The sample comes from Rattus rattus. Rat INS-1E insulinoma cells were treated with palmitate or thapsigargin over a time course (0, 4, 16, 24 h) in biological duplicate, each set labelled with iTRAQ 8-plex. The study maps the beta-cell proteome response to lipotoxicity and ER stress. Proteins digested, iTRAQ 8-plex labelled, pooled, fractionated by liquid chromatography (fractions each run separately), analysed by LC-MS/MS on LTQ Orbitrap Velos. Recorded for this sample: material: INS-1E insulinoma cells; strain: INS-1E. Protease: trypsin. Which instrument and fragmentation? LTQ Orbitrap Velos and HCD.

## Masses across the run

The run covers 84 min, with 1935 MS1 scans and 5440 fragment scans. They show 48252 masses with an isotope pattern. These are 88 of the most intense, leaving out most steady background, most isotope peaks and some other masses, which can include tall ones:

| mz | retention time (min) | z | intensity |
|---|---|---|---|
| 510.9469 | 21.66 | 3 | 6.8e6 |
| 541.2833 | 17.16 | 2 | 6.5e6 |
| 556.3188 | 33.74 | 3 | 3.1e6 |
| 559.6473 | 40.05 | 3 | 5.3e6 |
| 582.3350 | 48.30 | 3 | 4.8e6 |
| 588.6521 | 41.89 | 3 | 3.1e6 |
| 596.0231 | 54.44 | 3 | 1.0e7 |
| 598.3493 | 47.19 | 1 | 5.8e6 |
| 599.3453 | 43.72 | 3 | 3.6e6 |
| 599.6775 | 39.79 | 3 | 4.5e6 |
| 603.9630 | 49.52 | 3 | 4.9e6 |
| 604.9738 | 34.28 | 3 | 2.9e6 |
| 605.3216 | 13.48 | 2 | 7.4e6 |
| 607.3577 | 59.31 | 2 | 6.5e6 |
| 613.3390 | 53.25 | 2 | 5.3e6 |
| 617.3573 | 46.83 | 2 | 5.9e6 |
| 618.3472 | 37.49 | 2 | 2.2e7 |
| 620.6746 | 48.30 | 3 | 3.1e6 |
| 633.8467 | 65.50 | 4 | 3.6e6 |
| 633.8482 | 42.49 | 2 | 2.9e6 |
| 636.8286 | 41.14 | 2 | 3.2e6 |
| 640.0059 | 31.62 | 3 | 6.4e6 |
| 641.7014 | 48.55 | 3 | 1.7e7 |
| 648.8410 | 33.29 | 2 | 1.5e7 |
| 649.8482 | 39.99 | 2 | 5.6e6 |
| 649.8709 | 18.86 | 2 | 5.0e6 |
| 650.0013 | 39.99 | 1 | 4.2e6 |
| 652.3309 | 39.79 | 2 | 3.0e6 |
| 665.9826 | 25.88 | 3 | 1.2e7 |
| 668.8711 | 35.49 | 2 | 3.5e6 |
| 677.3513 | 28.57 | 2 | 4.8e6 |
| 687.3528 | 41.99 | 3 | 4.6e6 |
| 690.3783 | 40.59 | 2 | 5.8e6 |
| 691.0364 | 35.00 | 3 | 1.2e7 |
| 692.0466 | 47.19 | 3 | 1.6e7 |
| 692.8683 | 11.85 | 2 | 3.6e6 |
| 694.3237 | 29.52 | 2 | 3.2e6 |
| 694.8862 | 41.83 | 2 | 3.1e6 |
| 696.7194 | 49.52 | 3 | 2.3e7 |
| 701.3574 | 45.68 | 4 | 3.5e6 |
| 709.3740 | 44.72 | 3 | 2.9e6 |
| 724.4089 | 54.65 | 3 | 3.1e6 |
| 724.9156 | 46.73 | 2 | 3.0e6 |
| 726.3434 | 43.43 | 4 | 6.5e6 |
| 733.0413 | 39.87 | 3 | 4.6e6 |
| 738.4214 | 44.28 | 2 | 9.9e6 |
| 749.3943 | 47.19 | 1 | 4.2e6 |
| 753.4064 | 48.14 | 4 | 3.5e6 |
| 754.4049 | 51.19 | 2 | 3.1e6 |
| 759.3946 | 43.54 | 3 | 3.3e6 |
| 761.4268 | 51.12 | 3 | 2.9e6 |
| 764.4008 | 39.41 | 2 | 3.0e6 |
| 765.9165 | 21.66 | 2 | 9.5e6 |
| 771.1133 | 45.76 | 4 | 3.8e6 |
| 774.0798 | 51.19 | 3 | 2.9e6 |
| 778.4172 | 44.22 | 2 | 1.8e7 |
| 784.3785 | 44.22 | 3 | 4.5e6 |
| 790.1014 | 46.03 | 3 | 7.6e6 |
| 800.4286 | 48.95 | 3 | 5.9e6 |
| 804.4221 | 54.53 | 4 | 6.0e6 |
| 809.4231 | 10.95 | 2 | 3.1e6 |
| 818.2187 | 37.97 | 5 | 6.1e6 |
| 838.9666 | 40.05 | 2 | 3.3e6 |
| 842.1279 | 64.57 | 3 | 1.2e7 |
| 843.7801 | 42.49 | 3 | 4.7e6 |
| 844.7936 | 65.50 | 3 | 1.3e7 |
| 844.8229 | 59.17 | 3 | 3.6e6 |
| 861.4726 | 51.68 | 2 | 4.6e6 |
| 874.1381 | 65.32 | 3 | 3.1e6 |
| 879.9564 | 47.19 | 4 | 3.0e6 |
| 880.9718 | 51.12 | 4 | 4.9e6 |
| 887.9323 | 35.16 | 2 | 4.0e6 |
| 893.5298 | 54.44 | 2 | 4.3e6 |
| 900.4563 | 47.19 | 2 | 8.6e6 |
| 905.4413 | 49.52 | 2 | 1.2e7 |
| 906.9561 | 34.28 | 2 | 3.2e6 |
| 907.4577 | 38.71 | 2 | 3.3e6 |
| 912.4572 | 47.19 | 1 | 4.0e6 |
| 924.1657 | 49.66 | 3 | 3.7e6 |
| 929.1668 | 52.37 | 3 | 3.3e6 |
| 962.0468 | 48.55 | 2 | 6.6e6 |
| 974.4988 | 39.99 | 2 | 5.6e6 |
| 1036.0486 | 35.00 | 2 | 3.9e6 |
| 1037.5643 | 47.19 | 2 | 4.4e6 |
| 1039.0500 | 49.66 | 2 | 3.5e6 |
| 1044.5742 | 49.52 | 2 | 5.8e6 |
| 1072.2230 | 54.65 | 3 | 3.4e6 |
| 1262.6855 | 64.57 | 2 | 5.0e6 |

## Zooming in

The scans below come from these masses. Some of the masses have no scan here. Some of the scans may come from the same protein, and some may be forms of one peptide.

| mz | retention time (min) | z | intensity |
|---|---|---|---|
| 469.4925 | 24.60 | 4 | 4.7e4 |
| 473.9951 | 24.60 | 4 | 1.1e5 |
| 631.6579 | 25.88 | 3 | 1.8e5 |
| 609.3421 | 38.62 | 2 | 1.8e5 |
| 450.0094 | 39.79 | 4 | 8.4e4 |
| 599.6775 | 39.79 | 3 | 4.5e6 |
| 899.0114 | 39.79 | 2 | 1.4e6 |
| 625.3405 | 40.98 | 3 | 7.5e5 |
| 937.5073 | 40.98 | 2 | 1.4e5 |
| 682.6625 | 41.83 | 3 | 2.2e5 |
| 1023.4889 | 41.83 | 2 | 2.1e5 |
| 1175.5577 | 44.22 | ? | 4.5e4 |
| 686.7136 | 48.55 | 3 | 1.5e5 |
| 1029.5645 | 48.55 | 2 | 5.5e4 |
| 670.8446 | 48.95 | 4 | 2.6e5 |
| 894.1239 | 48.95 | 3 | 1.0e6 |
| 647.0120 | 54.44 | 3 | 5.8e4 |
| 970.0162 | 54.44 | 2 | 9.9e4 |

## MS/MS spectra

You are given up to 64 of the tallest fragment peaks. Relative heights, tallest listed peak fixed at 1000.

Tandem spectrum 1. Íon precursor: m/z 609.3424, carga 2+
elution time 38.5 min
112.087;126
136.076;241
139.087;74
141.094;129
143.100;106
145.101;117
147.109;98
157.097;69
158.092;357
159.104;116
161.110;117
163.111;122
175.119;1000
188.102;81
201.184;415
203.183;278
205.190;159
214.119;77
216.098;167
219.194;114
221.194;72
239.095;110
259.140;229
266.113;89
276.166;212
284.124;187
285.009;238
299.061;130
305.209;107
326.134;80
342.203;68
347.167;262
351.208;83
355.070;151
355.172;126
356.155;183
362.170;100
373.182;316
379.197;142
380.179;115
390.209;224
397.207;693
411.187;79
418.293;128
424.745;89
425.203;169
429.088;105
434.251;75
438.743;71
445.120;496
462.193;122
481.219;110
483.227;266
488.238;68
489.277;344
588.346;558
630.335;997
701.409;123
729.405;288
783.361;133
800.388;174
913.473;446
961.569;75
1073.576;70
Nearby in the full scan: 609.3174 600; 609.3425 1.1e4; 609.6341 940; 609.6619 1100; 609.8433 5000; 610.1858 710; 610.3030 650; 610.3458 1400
What it could be: unidentified

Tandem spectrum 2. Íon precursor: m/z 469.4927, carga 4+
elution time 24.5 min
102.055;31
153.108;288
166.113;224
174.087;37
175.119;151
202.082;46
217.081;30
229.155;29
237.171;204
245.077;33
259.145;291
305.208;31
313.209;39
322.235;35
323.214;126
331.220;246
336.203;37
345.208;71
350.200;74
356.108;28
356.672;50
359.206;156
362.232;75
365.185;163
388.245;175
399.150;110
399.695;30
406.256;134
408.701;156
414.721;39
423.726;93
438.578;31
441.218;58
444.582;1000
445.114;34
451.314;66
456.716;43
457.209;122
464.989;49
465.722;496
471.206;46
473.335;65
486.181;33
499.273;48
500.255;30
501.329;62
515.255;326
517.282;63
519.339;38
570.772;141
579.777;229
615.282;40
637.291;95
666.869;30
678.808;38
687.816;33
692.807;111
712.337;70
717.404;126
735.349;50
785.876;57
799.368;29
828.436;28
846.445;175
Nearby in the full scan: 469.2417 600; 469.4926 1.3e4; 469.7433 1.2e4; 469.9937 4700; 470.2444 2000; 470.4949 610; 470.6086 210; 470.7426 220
What it could be:
#1 [+304.2054]-TLT[-18.0106]DEVNSPDADRR [70%]
#2 [+304.2054]-TLTD[-18.0106]EVNSPDADRR [10%]
#3 [+304.2054]-T[-18.0106]LTDEVNSPDADRR [5%]
Labelled peaks (best match): 102.055 Imm-E, 166.113 y2(2+), 174.087 int NS-CO, 175.119 y1, 202.082 int NS, 217.081 int DE-CO, 245.077 int DE, 259.145 y4(2+), 305.208 whole tag, 313.209 y2-H2O, 331.220 y2, 356.672 y6-NH3(2+), 365.185 y6(2+), 399.150 int PDAD, 399.695 y7-H2O(2+), 406.256 b1, 408.701 y7(2+), 456.716 y8-H2O(2+), 457.209 y8-NH3(2+), 464.989 precursor-H2O(4+), 465.722 y8(2+), 499.273 y4-H2O, 500.255 y4-NH3, 501.329 b2-H2O, 515.255 y9(2+), 517.282 y4, 519.339 b2, 570.772 y10-H2O(2+), 579.777 y10(2+), 615.282 y5-NH3, 637.291 y11(2+), 678.808 y12(2+), 712.337 y6-NH3, 717.404 b4, 735.349 y13(2+), 799.368 y7-NH3, 828.436 b5-H2O, 846.445 b5

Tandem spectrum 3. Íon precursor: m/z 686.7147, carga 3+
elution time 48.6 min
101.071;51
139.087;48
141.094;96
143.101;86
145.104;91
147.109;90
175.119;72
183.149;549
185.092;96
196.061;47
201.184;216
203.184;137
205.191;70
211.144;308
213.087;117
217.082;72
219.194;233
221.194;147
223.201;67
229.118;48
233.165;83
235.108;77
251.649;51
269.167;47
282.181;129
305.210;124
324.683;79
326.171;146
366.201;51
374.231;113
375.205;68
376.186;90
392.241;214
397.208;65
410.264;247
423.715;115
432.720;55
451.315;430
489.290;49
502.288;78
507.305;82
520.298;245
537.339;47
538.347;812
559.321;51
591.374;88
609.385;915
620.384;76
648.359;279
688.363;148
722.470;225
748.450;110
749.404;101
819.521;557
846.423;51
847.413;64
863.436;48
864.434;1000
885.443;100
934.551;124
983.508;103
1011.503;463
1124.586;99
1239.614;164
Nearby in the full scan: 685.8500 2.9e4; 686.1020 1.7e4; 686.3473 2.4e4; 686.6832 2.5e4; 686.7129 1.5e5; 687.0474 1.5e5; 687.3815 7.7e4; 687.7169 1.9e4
What it could be:
#1 [+304.2054]-SQQTDFIDPLASK[+304.2054] [99%]
Labelled peaks: 101.071 Imm-Q, 183.149 int PL-CO, 185.092 int DP-CO, 211.144 int PL, 213.087 int DP, 217.082 int TD, 229.118 int ID, 282.181 int PLA, 305.210 whole tag, 326.171 int IDP, 376.186 int DFI, 392.241 b1, 397.208 int DPLA, 410.264 y5(2+), 451.315 y1, 502.288 b2-H2O, 520.298 b2, 538.347 y2, 591.374 y3-H2O, 609.385 y3, 648.359 b3, 722.470 y4, 749.404 b4, 819.521 y5, 846.423 b5-H2O, 847.413 b5-NH3, 864.434 b5, 934.551 y6, 983.508 a6, 1011.503 b6, 1124.586 b7, 1239.614 b8

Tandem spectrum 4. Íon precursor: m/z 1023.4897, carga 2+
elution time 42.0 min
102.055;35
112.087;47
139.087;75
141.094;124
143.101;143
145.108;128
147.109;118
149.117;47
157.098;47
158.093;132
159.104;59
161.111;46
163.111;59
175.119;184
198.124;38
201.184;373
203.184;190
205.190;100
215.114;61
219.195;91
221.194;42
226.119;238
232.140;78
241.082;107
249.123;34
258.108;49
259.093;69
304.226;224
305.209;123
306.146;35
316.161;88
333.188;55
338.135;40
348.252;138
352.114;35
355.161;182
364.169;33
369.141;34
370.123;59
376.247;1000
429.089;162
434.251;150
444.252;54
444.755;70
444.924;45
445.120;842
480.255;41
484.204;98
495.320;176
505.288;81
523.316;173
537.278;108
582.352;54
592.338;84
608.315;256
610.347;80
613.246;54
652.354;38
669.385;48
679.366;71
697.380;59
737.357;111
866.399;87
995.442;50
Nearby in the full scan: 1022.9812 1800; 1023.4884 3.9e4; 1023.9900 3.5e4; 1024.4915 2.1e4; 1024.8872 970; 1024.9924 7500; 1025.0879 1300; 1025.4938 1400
What it could be:
#1 [+304.2054]-AFSSPQEEEEAGFTGR [99%]
Labelled peaks: 102.055 Imm-E, 112.087 Imm-R-NH3, 158.093 y1-NH3, 175.119 y1, 198.124 int PQ-CO, 215.114 y2-NH3, 226.119 int PQ, 232.140 y2, 241.082 int EE-H2O, 249.123 int FT, 258.108 int QE, 259.093 int EE, 305.209 whole tag, 306.146 int GFT, 316.161 y3-NH3, 333.188 y3, 348.252 a1, 355.161 int PQE, 376.247 b1, 480.255 y4, 484.204 int PQEE, 495.320 a2, 523.316 b2, 537.278 y5, 582.352 a3, 592.338 b3-H2O, 608.315 y6, 610.347 b3, 613.246 int PQEEE, 669.385 a4, 679.366 b4-H2O, 697.380 b4, 737.357 y7, 866.399 y8, 995.442 y9

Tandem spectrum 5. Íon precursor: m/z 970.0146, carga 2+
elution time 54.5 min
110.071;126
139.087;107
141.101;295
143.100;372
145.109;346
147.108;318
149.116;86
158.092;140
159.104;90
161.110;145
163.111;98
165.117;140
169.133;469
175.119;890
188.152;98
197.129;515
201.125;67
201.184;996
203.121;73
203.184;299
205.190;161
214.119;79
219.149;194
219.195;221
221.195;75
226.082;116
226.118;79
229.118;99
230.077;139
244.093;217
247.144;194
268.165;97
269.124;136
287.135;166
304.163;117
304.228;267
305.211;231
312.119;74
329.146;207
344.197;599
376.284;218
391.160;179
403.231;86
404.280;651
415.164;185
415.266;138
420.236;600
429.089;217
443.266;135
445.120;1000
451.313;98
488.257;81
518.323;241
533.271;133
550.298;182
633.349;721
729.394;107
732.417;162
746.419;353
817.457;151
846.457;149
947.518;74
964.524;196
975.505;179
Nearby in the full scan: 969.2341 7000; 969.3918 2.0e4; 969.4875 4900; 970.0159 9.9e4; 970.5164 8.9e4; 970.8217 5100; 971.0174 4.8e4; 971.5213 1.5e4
What it could be:
#1 [+304.2054]-VNDVNEFAPVFVER [99%]
Labelled peaks: 158.092 y1-NH3, 175.119 y1, 268.165 int APV, 287.135 y2-NH3, 304.163 y2, 305.211 whole tag, 329.146 int NDV, 344.197 int PVF, 376.284 a1, 391.160 int NEF, 403.231 y3, 404.280 b1, 443.266 int PVFV, 518.323 b2, 533.271 y4-NH3, 550.298 y4, 633.349 b3, 729.394 y6-NH3, 732.417 b4, 746.419 y6, 817.457 y7, 846.457 b5, 947.518 a6, 964.524 y8, 975.505 b6

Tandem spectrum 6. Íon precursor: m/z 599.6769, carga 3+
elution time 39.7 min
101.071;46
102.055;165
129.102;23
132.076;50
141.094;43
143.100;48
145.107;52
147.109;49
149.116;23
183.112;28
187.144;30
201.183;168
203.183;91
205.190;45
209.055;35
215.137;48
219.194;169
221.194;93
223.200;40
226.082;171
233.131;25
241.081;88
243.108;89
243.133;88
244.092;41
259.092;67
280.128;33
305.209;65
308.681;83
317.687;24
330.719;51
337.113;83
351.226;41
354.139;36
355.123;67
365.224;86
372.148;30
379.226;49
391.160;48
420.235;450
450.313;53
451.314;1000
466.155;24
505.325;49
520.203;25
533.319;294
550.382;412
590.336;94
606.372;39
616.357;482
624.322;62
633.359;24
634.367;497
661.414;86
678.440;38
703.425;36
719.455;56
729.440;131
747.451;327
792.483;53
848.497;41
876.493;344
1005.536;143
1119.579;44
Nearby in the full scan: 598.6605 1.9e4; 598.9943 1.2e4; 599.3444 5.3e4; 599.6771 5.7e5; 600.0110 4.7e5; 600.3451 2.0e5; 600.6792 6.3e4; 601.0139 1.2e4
What it could be:
#1 [+304.2054]-DLTLEENQVK[+304.2054] [99%]
Labelled peaks: 101.071 Imm-Q, 102.055 Imm-E, 187.144 int LT-CO, 215.137 int LT, 226.082 int EN-H2O, 241.081 int EE-H2O, 243.108 int NQ, 243.133 int LE, 244.092 int EN, 259.092 int EE, 305.209 whole tag, 354.139 int ENQ-H2O, 372.148 int ENQ, 420.235 b1, 451.314 y1, 505.325 a2, 533.319 b2, 550.382 y2, 606.372 a3, 616.357 b3-H2O, 634.367 b3, 661.414 y3-NH3, 678.440 y3, 719.455 a4, 729.440 b4-H2O, 747.451 b4, 792.483 y4, 848.497 a5, 876.493 b5, 1005.536 b6, 1119.579 b7

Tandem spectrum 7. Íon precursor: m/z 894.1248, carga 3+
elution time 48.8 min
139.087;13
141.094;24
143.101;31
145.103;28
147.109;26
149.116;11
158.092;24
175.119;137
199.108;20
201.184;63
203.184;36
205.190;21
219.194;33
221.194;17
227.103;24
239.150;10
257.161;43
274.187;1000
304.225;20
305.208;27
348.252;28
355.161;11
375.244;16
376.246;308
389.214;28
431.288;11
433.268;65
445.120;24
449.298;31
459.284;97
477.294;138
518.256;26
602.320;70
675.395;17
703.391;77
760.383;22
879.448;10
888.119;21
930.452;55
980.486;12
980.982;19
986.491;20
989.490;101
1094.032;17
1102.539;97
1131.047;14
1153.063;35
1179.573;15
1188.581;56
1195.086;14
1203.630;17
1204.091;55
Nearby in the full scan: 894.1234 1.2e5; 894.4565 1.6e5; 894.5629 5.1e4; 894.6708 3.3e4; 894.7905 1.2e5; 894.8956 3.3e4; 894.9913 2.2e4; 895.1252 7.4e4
What it could be:
#1 [+304.2054]-ATPEPSSTLSSDTVSRLEEDVR [90%]
Labelled peaks: 158.092 y1-NH3, 175.119 y1, 199.108 int TP, 227.103 int PE, 257.161 y2-NH3, 274.187 y2, 305.208 whole tag, 348.252 a1, 376.246 b1, 389.214 y3, 449.298 a2, 459.284 b2-H2O, 477.294 b2, 518.256 y4, 602.320 y10(2+), 675.395 a4, 703.391 b4, 760.383 y6, 888.119 precursor-H2O(3+), 980.486 y18-H2O(2+), 980.982 y18-NH3(2+), 986.491 y8-NH3, 989.490 y18(2+), 1094.032 y20-NH3(2+), 1102.539 y20(2+), 1153.063 y21(2+), 1195.086 b20-H2O(2+), 1203.630 y10, 1204.091 b20(2+)

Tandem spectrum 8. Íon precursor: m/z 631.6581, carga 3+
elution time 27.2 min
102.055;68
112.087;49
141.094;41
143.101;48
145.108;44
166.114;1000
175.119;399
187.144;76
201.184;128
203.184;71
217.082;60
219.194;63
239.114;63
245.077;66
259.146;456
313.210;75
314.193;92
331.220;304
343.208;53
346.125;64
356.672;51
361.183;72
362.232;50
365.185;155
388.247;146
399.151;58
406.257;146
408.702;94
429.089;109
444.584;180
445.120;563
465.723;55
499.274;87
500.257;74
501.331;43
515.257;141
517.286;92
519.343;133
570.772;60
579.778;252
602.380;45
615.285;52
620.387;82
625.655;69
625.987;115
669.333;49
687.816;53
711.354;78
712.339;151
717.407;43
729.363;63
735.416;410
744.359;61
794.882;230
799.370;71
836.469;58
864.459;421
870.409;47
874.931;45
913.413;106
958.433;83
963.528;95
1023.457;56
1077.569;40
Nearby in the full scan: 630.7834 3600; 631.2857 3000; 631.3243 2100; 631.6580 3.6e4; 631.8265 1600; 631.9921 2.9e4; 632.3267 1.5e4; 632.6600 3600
What it could be:
#1 [+304.2054]-TLTDEVNSPDADRR [99%]
Labelled peaks: 102.055 Imm-E, 112.087 Imm-R-NH3, 166.114 y2(2+), 175.119 y1, 217.082 int TD, 245.077 int DE, 259.146 y4(2+), 313.210 y2-H2O, 314.193 y2-NH3, 331.220 y2, 346.125 int TDE, 356.672 y6-NH3(2+), 365.185 y6(2+), 399.151 int PDAD, 406.257 b1, 408.702 y7(2+), 465.723 y8(2+), 499.274 y4-H2O, 500.257 y4-NH3, 501.331 b2-H2O, 515.257 y9(2+), 517.286 y4, 519.343 b2, 570.772 y10-H2O(2+), 579.778 y10(2+), 602.380 b3-H2O, 615.285 y5-NH3, 620.387 b3, 625.655 precursor-H2O(3+), 625.987 precursor-NH3(3+), 687.816 y12(2+), 711.354 y6-H2O, 712.339 y6-NH3, 717.407 b4-H2O, 729.363 y6, 735.416 b4, 744.359 y13(2+), 799.370 y7-NH3, 836.469 a5, 864.459 b5, 913.413 y8-NH3, 963.528 b6, 1077.569 b7

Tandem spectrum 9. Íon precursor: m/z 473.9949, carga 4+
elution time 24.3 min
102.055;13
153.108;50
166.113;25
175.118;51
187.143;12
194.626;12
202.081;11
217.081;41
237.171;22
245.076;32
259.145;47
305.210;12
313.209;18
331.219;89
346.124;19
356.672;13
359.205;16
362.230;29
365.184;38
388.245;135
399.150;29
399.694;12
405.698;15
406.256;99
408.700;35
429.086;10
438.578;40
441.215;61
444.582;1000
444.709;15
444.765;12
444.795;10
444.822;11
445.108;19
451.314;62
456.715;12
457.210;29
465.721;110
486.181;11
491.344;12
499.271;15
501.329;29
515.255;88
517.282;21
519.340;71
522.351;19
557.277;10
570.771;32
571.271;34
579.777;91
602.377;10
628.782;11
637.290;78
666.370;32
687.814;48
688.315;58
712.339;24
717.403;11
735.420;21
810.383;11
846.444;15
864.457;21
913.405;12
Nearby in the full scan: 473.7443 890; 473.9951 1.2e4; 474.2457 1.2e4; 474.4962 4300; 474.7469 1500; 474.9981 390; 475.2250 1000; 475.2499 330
Same neutral mass as scan 8, in a different charge state, but 3 min earlier. The peaks in common include that scan's y4, y4(2+), y6(2+), y7(2+), y8(2+), y9(2+), y10(2+) and y12(2+).
What it could be:
#1 [+304.2054]-TLTDEVNSPDADRR [99%]
Labelled peaks: 102.055 Imm-E, 166.113 y2(2+), 175.118 y1, 259.145 y4(2+), 305.210 whole tag, 313.209 y2-H2O, 331.219 y2, 346.124 int TDE, 356.672 y6-NH3(2+), 365.184 y6(2+), 399.150 int PDAD, 399.694 y7-H2O(2+), 406.256 b1, 408.700 y7(2+), 456.715 y8-H2O(2+), 457.210 y8-NH3(2+), 465.721 y8(2+), 491.344 a2, 499.271 y4-H2O, 501.329 b2-H2O, 515.255 y9(2+), 517.282 y4, 519.340 b2, 570.771 y10-H2O(2+), 571.271 y10-H2O(2+) iso1, 579.777 y10(2+), 602.377 b3-H2O, 628.782 y11-NH3(2+), 637.290 y11(2+), 687.814 y12(2+), 688.315 y12(2+) iso1, 712.339 y6-NH3, 717.403 b4-H2O, 735.420 b4, 846.444 b5-H2O, 864.457 b5, 913.405 y8-NH3

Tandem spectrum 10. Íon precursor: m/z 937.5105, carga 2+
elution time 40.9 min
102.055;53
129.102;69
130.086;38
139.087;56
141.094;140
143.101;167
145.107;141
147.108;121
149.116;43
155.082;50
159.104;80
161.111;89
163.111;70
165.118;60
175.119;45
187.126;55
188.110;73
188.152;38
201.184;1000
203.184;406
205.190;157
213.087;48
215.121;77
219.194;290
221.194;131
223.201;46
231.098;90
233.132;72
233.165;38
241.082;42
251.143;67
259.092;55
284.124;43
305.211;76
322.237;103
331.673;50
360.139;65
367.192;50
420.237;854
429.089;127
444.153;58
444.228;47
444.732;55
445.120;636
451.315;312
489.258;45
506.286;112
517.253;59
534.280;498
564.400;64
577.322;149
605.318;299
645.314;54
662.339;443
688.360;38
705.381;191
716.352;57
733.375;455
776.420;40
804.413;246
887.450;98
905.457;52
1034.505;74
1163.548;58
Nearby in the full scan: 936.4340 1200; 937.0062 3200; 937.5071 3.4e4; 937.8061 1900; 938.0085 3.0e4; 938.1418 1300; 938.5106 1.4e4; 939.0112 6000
What it could be:
#1 [+304.2054]-DNAGAATEEFIK[+304.2054] [99%]
Labelled peaks: 102.055 Imm-E, 213.087 int TE-H2O, 231.098 int TE, 241.082 int EE-H2O, 259.092 int EE, 305.211 whole tag, 360.139 int TEE, 420.237 b1, 451.315 y1, 506.286 a2, 517.253 b2-NH3, 534.280 b2, 564.400 y2, 577.322 a3, 605.318 b3, 645.314 b4-NH3, 662.339 b4, 705.381 a5, 716.352 b5-NH3, 733.375 b5, 776.420 a6, 804.413 b6, 887.450 b7-H2O, 905.457 b7, 1034.505 b8, 1163.548 b9

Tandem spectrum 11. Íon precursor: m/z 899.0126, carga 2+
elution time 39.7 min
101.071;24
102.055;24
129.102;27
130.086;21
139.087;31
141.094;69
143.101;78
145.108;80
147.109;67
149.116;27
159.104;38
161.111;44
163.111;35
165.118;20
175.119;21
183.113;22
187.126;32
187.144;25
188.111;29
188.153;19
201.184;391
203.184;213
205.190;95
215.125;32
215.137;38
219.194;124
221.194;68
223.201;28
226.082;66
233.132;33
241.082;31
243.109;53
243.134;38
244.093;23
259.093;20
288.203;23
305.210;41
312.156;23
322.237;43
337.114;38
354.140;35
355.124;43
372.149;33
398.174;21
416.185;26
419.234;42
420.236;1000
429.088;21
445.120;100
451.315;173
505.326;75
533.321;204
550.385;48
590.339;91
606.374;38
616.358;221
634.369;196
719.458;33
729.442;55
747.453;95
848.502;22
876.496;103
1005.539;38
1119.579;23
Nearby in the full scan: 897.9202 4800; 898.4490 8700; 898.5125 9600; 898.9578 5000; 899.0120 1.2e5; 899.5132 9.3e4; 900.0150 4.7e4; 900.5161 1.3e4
Same neutral mass as scan 6, in a different charge state and at about the same time. Recurring here: that scan's b2, b3, b4, b5, b6, b7, y1 and y2.
What it could be:
#1 [+304.2054]-DLTLEENQVK[+304.2054] [99%]
Labelled peaks: 101.071 Imm-Q, 102.055 Imm-E, 187.144 int LT-CO, 215.137 int LT, 226.082 int EN-H2O, 241.082 int EE-H2O, 243.109 int NQ, 243.134 int LE, 244.093 int EN, 259.093 int EE, 305.210 whole tag, 354.140 int ENQ-H2O, 372.149 int ENQ, 420.236 b1, 451.315 y1, 505.326 a2, 533.321 b2, 550.385 y2, 606.374 a3, 616.358 b3-H2O, 634.369 b3, 719.458 a4, 729.442 b4-H2O, 747.453 b4, 848.502 a5, 876.496 b5, 1005.539 b6, 1119.579 b7

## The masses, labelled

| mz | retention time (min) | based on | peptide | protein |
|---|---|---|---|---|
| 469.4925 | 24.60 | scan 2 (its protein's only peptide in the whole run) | [+304.2054]-TLT[-18.0106]DEVNSPDADRR (site uncertain) | Smarcc2 (rests on one peptide) |
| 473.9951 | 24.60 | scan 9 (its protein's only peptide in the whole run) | [+304.2054]-TLTDEVNSPDADRR | Smarcc2 (rests on one peptide) |
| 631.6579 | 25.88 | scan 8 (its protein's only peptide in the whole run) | [+304.2054]-TLTDEVNSPDADRR | Smarcc2 (rests on one peptide) |
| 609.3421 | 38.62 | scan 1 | no label | - |
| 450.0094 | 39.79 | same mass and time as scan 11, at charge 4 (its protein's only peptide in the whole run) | [+304.2054]-DLTLEENQVK[+304.2054] | Smc1a (rests on one peptide) |
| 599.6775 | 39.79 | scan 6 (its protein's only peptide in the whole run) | [+304.2054]-DLTLEENQVK[+304.2054] | Smc1a (rests on one peptide) |
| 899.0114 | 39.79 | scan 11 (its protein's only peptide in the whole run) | [+304.2054]-DLTLEENQVK[+304.2054] | Smc1a (rests on one peptide) |
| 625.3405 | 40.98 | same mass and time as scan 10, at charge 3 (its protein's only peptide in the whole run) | [+304.2054]-DNAGAATEEFIK[+304.2054] | Aldoc (rests on one peptide) |
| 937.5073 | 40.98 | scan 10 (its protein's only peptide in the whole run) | [+304.2054]-DNAGAATEEFIK[+304.2054] | Aldoc (rests on one peptide) |
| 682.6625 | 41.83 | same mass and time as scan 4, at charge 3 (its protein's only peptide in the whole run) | [+304.2054]-AFSSPQEEEEAGFTGR | Eloa (rests on one peptide) |
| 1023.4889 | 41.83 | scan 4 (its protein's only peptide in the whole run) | [+304.2054]-AFSSPQEEEEAGFTGR | Eloa (rests on one peptide) |
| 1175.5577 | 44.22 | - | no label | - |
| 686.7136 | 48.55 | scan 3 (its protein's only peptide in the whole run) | [+304.2054]-SQQTDFIDPLASK[+304.2054] | Ell (rests on one peptide) |
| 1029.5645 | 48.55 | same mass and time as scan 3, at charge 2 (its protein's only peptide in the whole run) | [+304.2054]-SQQTDFIDPLASK[+304.2054] | Ell (rests on one peptide) |
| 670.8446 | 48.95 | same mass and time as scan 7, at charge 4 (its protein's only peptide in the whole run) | [+304.2054]-ATPEPSSTLSSDTVSRLEEDVR | Coro1a (rests on one peptide) |
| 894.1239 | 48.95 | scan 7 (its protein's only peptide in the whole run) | [+304.2054]-ATPEPSSTLSSDTVSRLEEDVR | Coro1a (rests on one peptide) |
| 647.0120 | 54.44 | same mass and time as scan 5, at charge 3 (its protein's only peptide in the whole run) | [+304.2054]-VNDVNEFAPVFVER | Clstn3 (rests on one peptide) |
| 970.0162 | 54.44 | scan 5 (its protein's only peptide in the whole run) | [+304.2054]-VNDVNEFAPVFVER | Clstn3 (rests on one peptide) |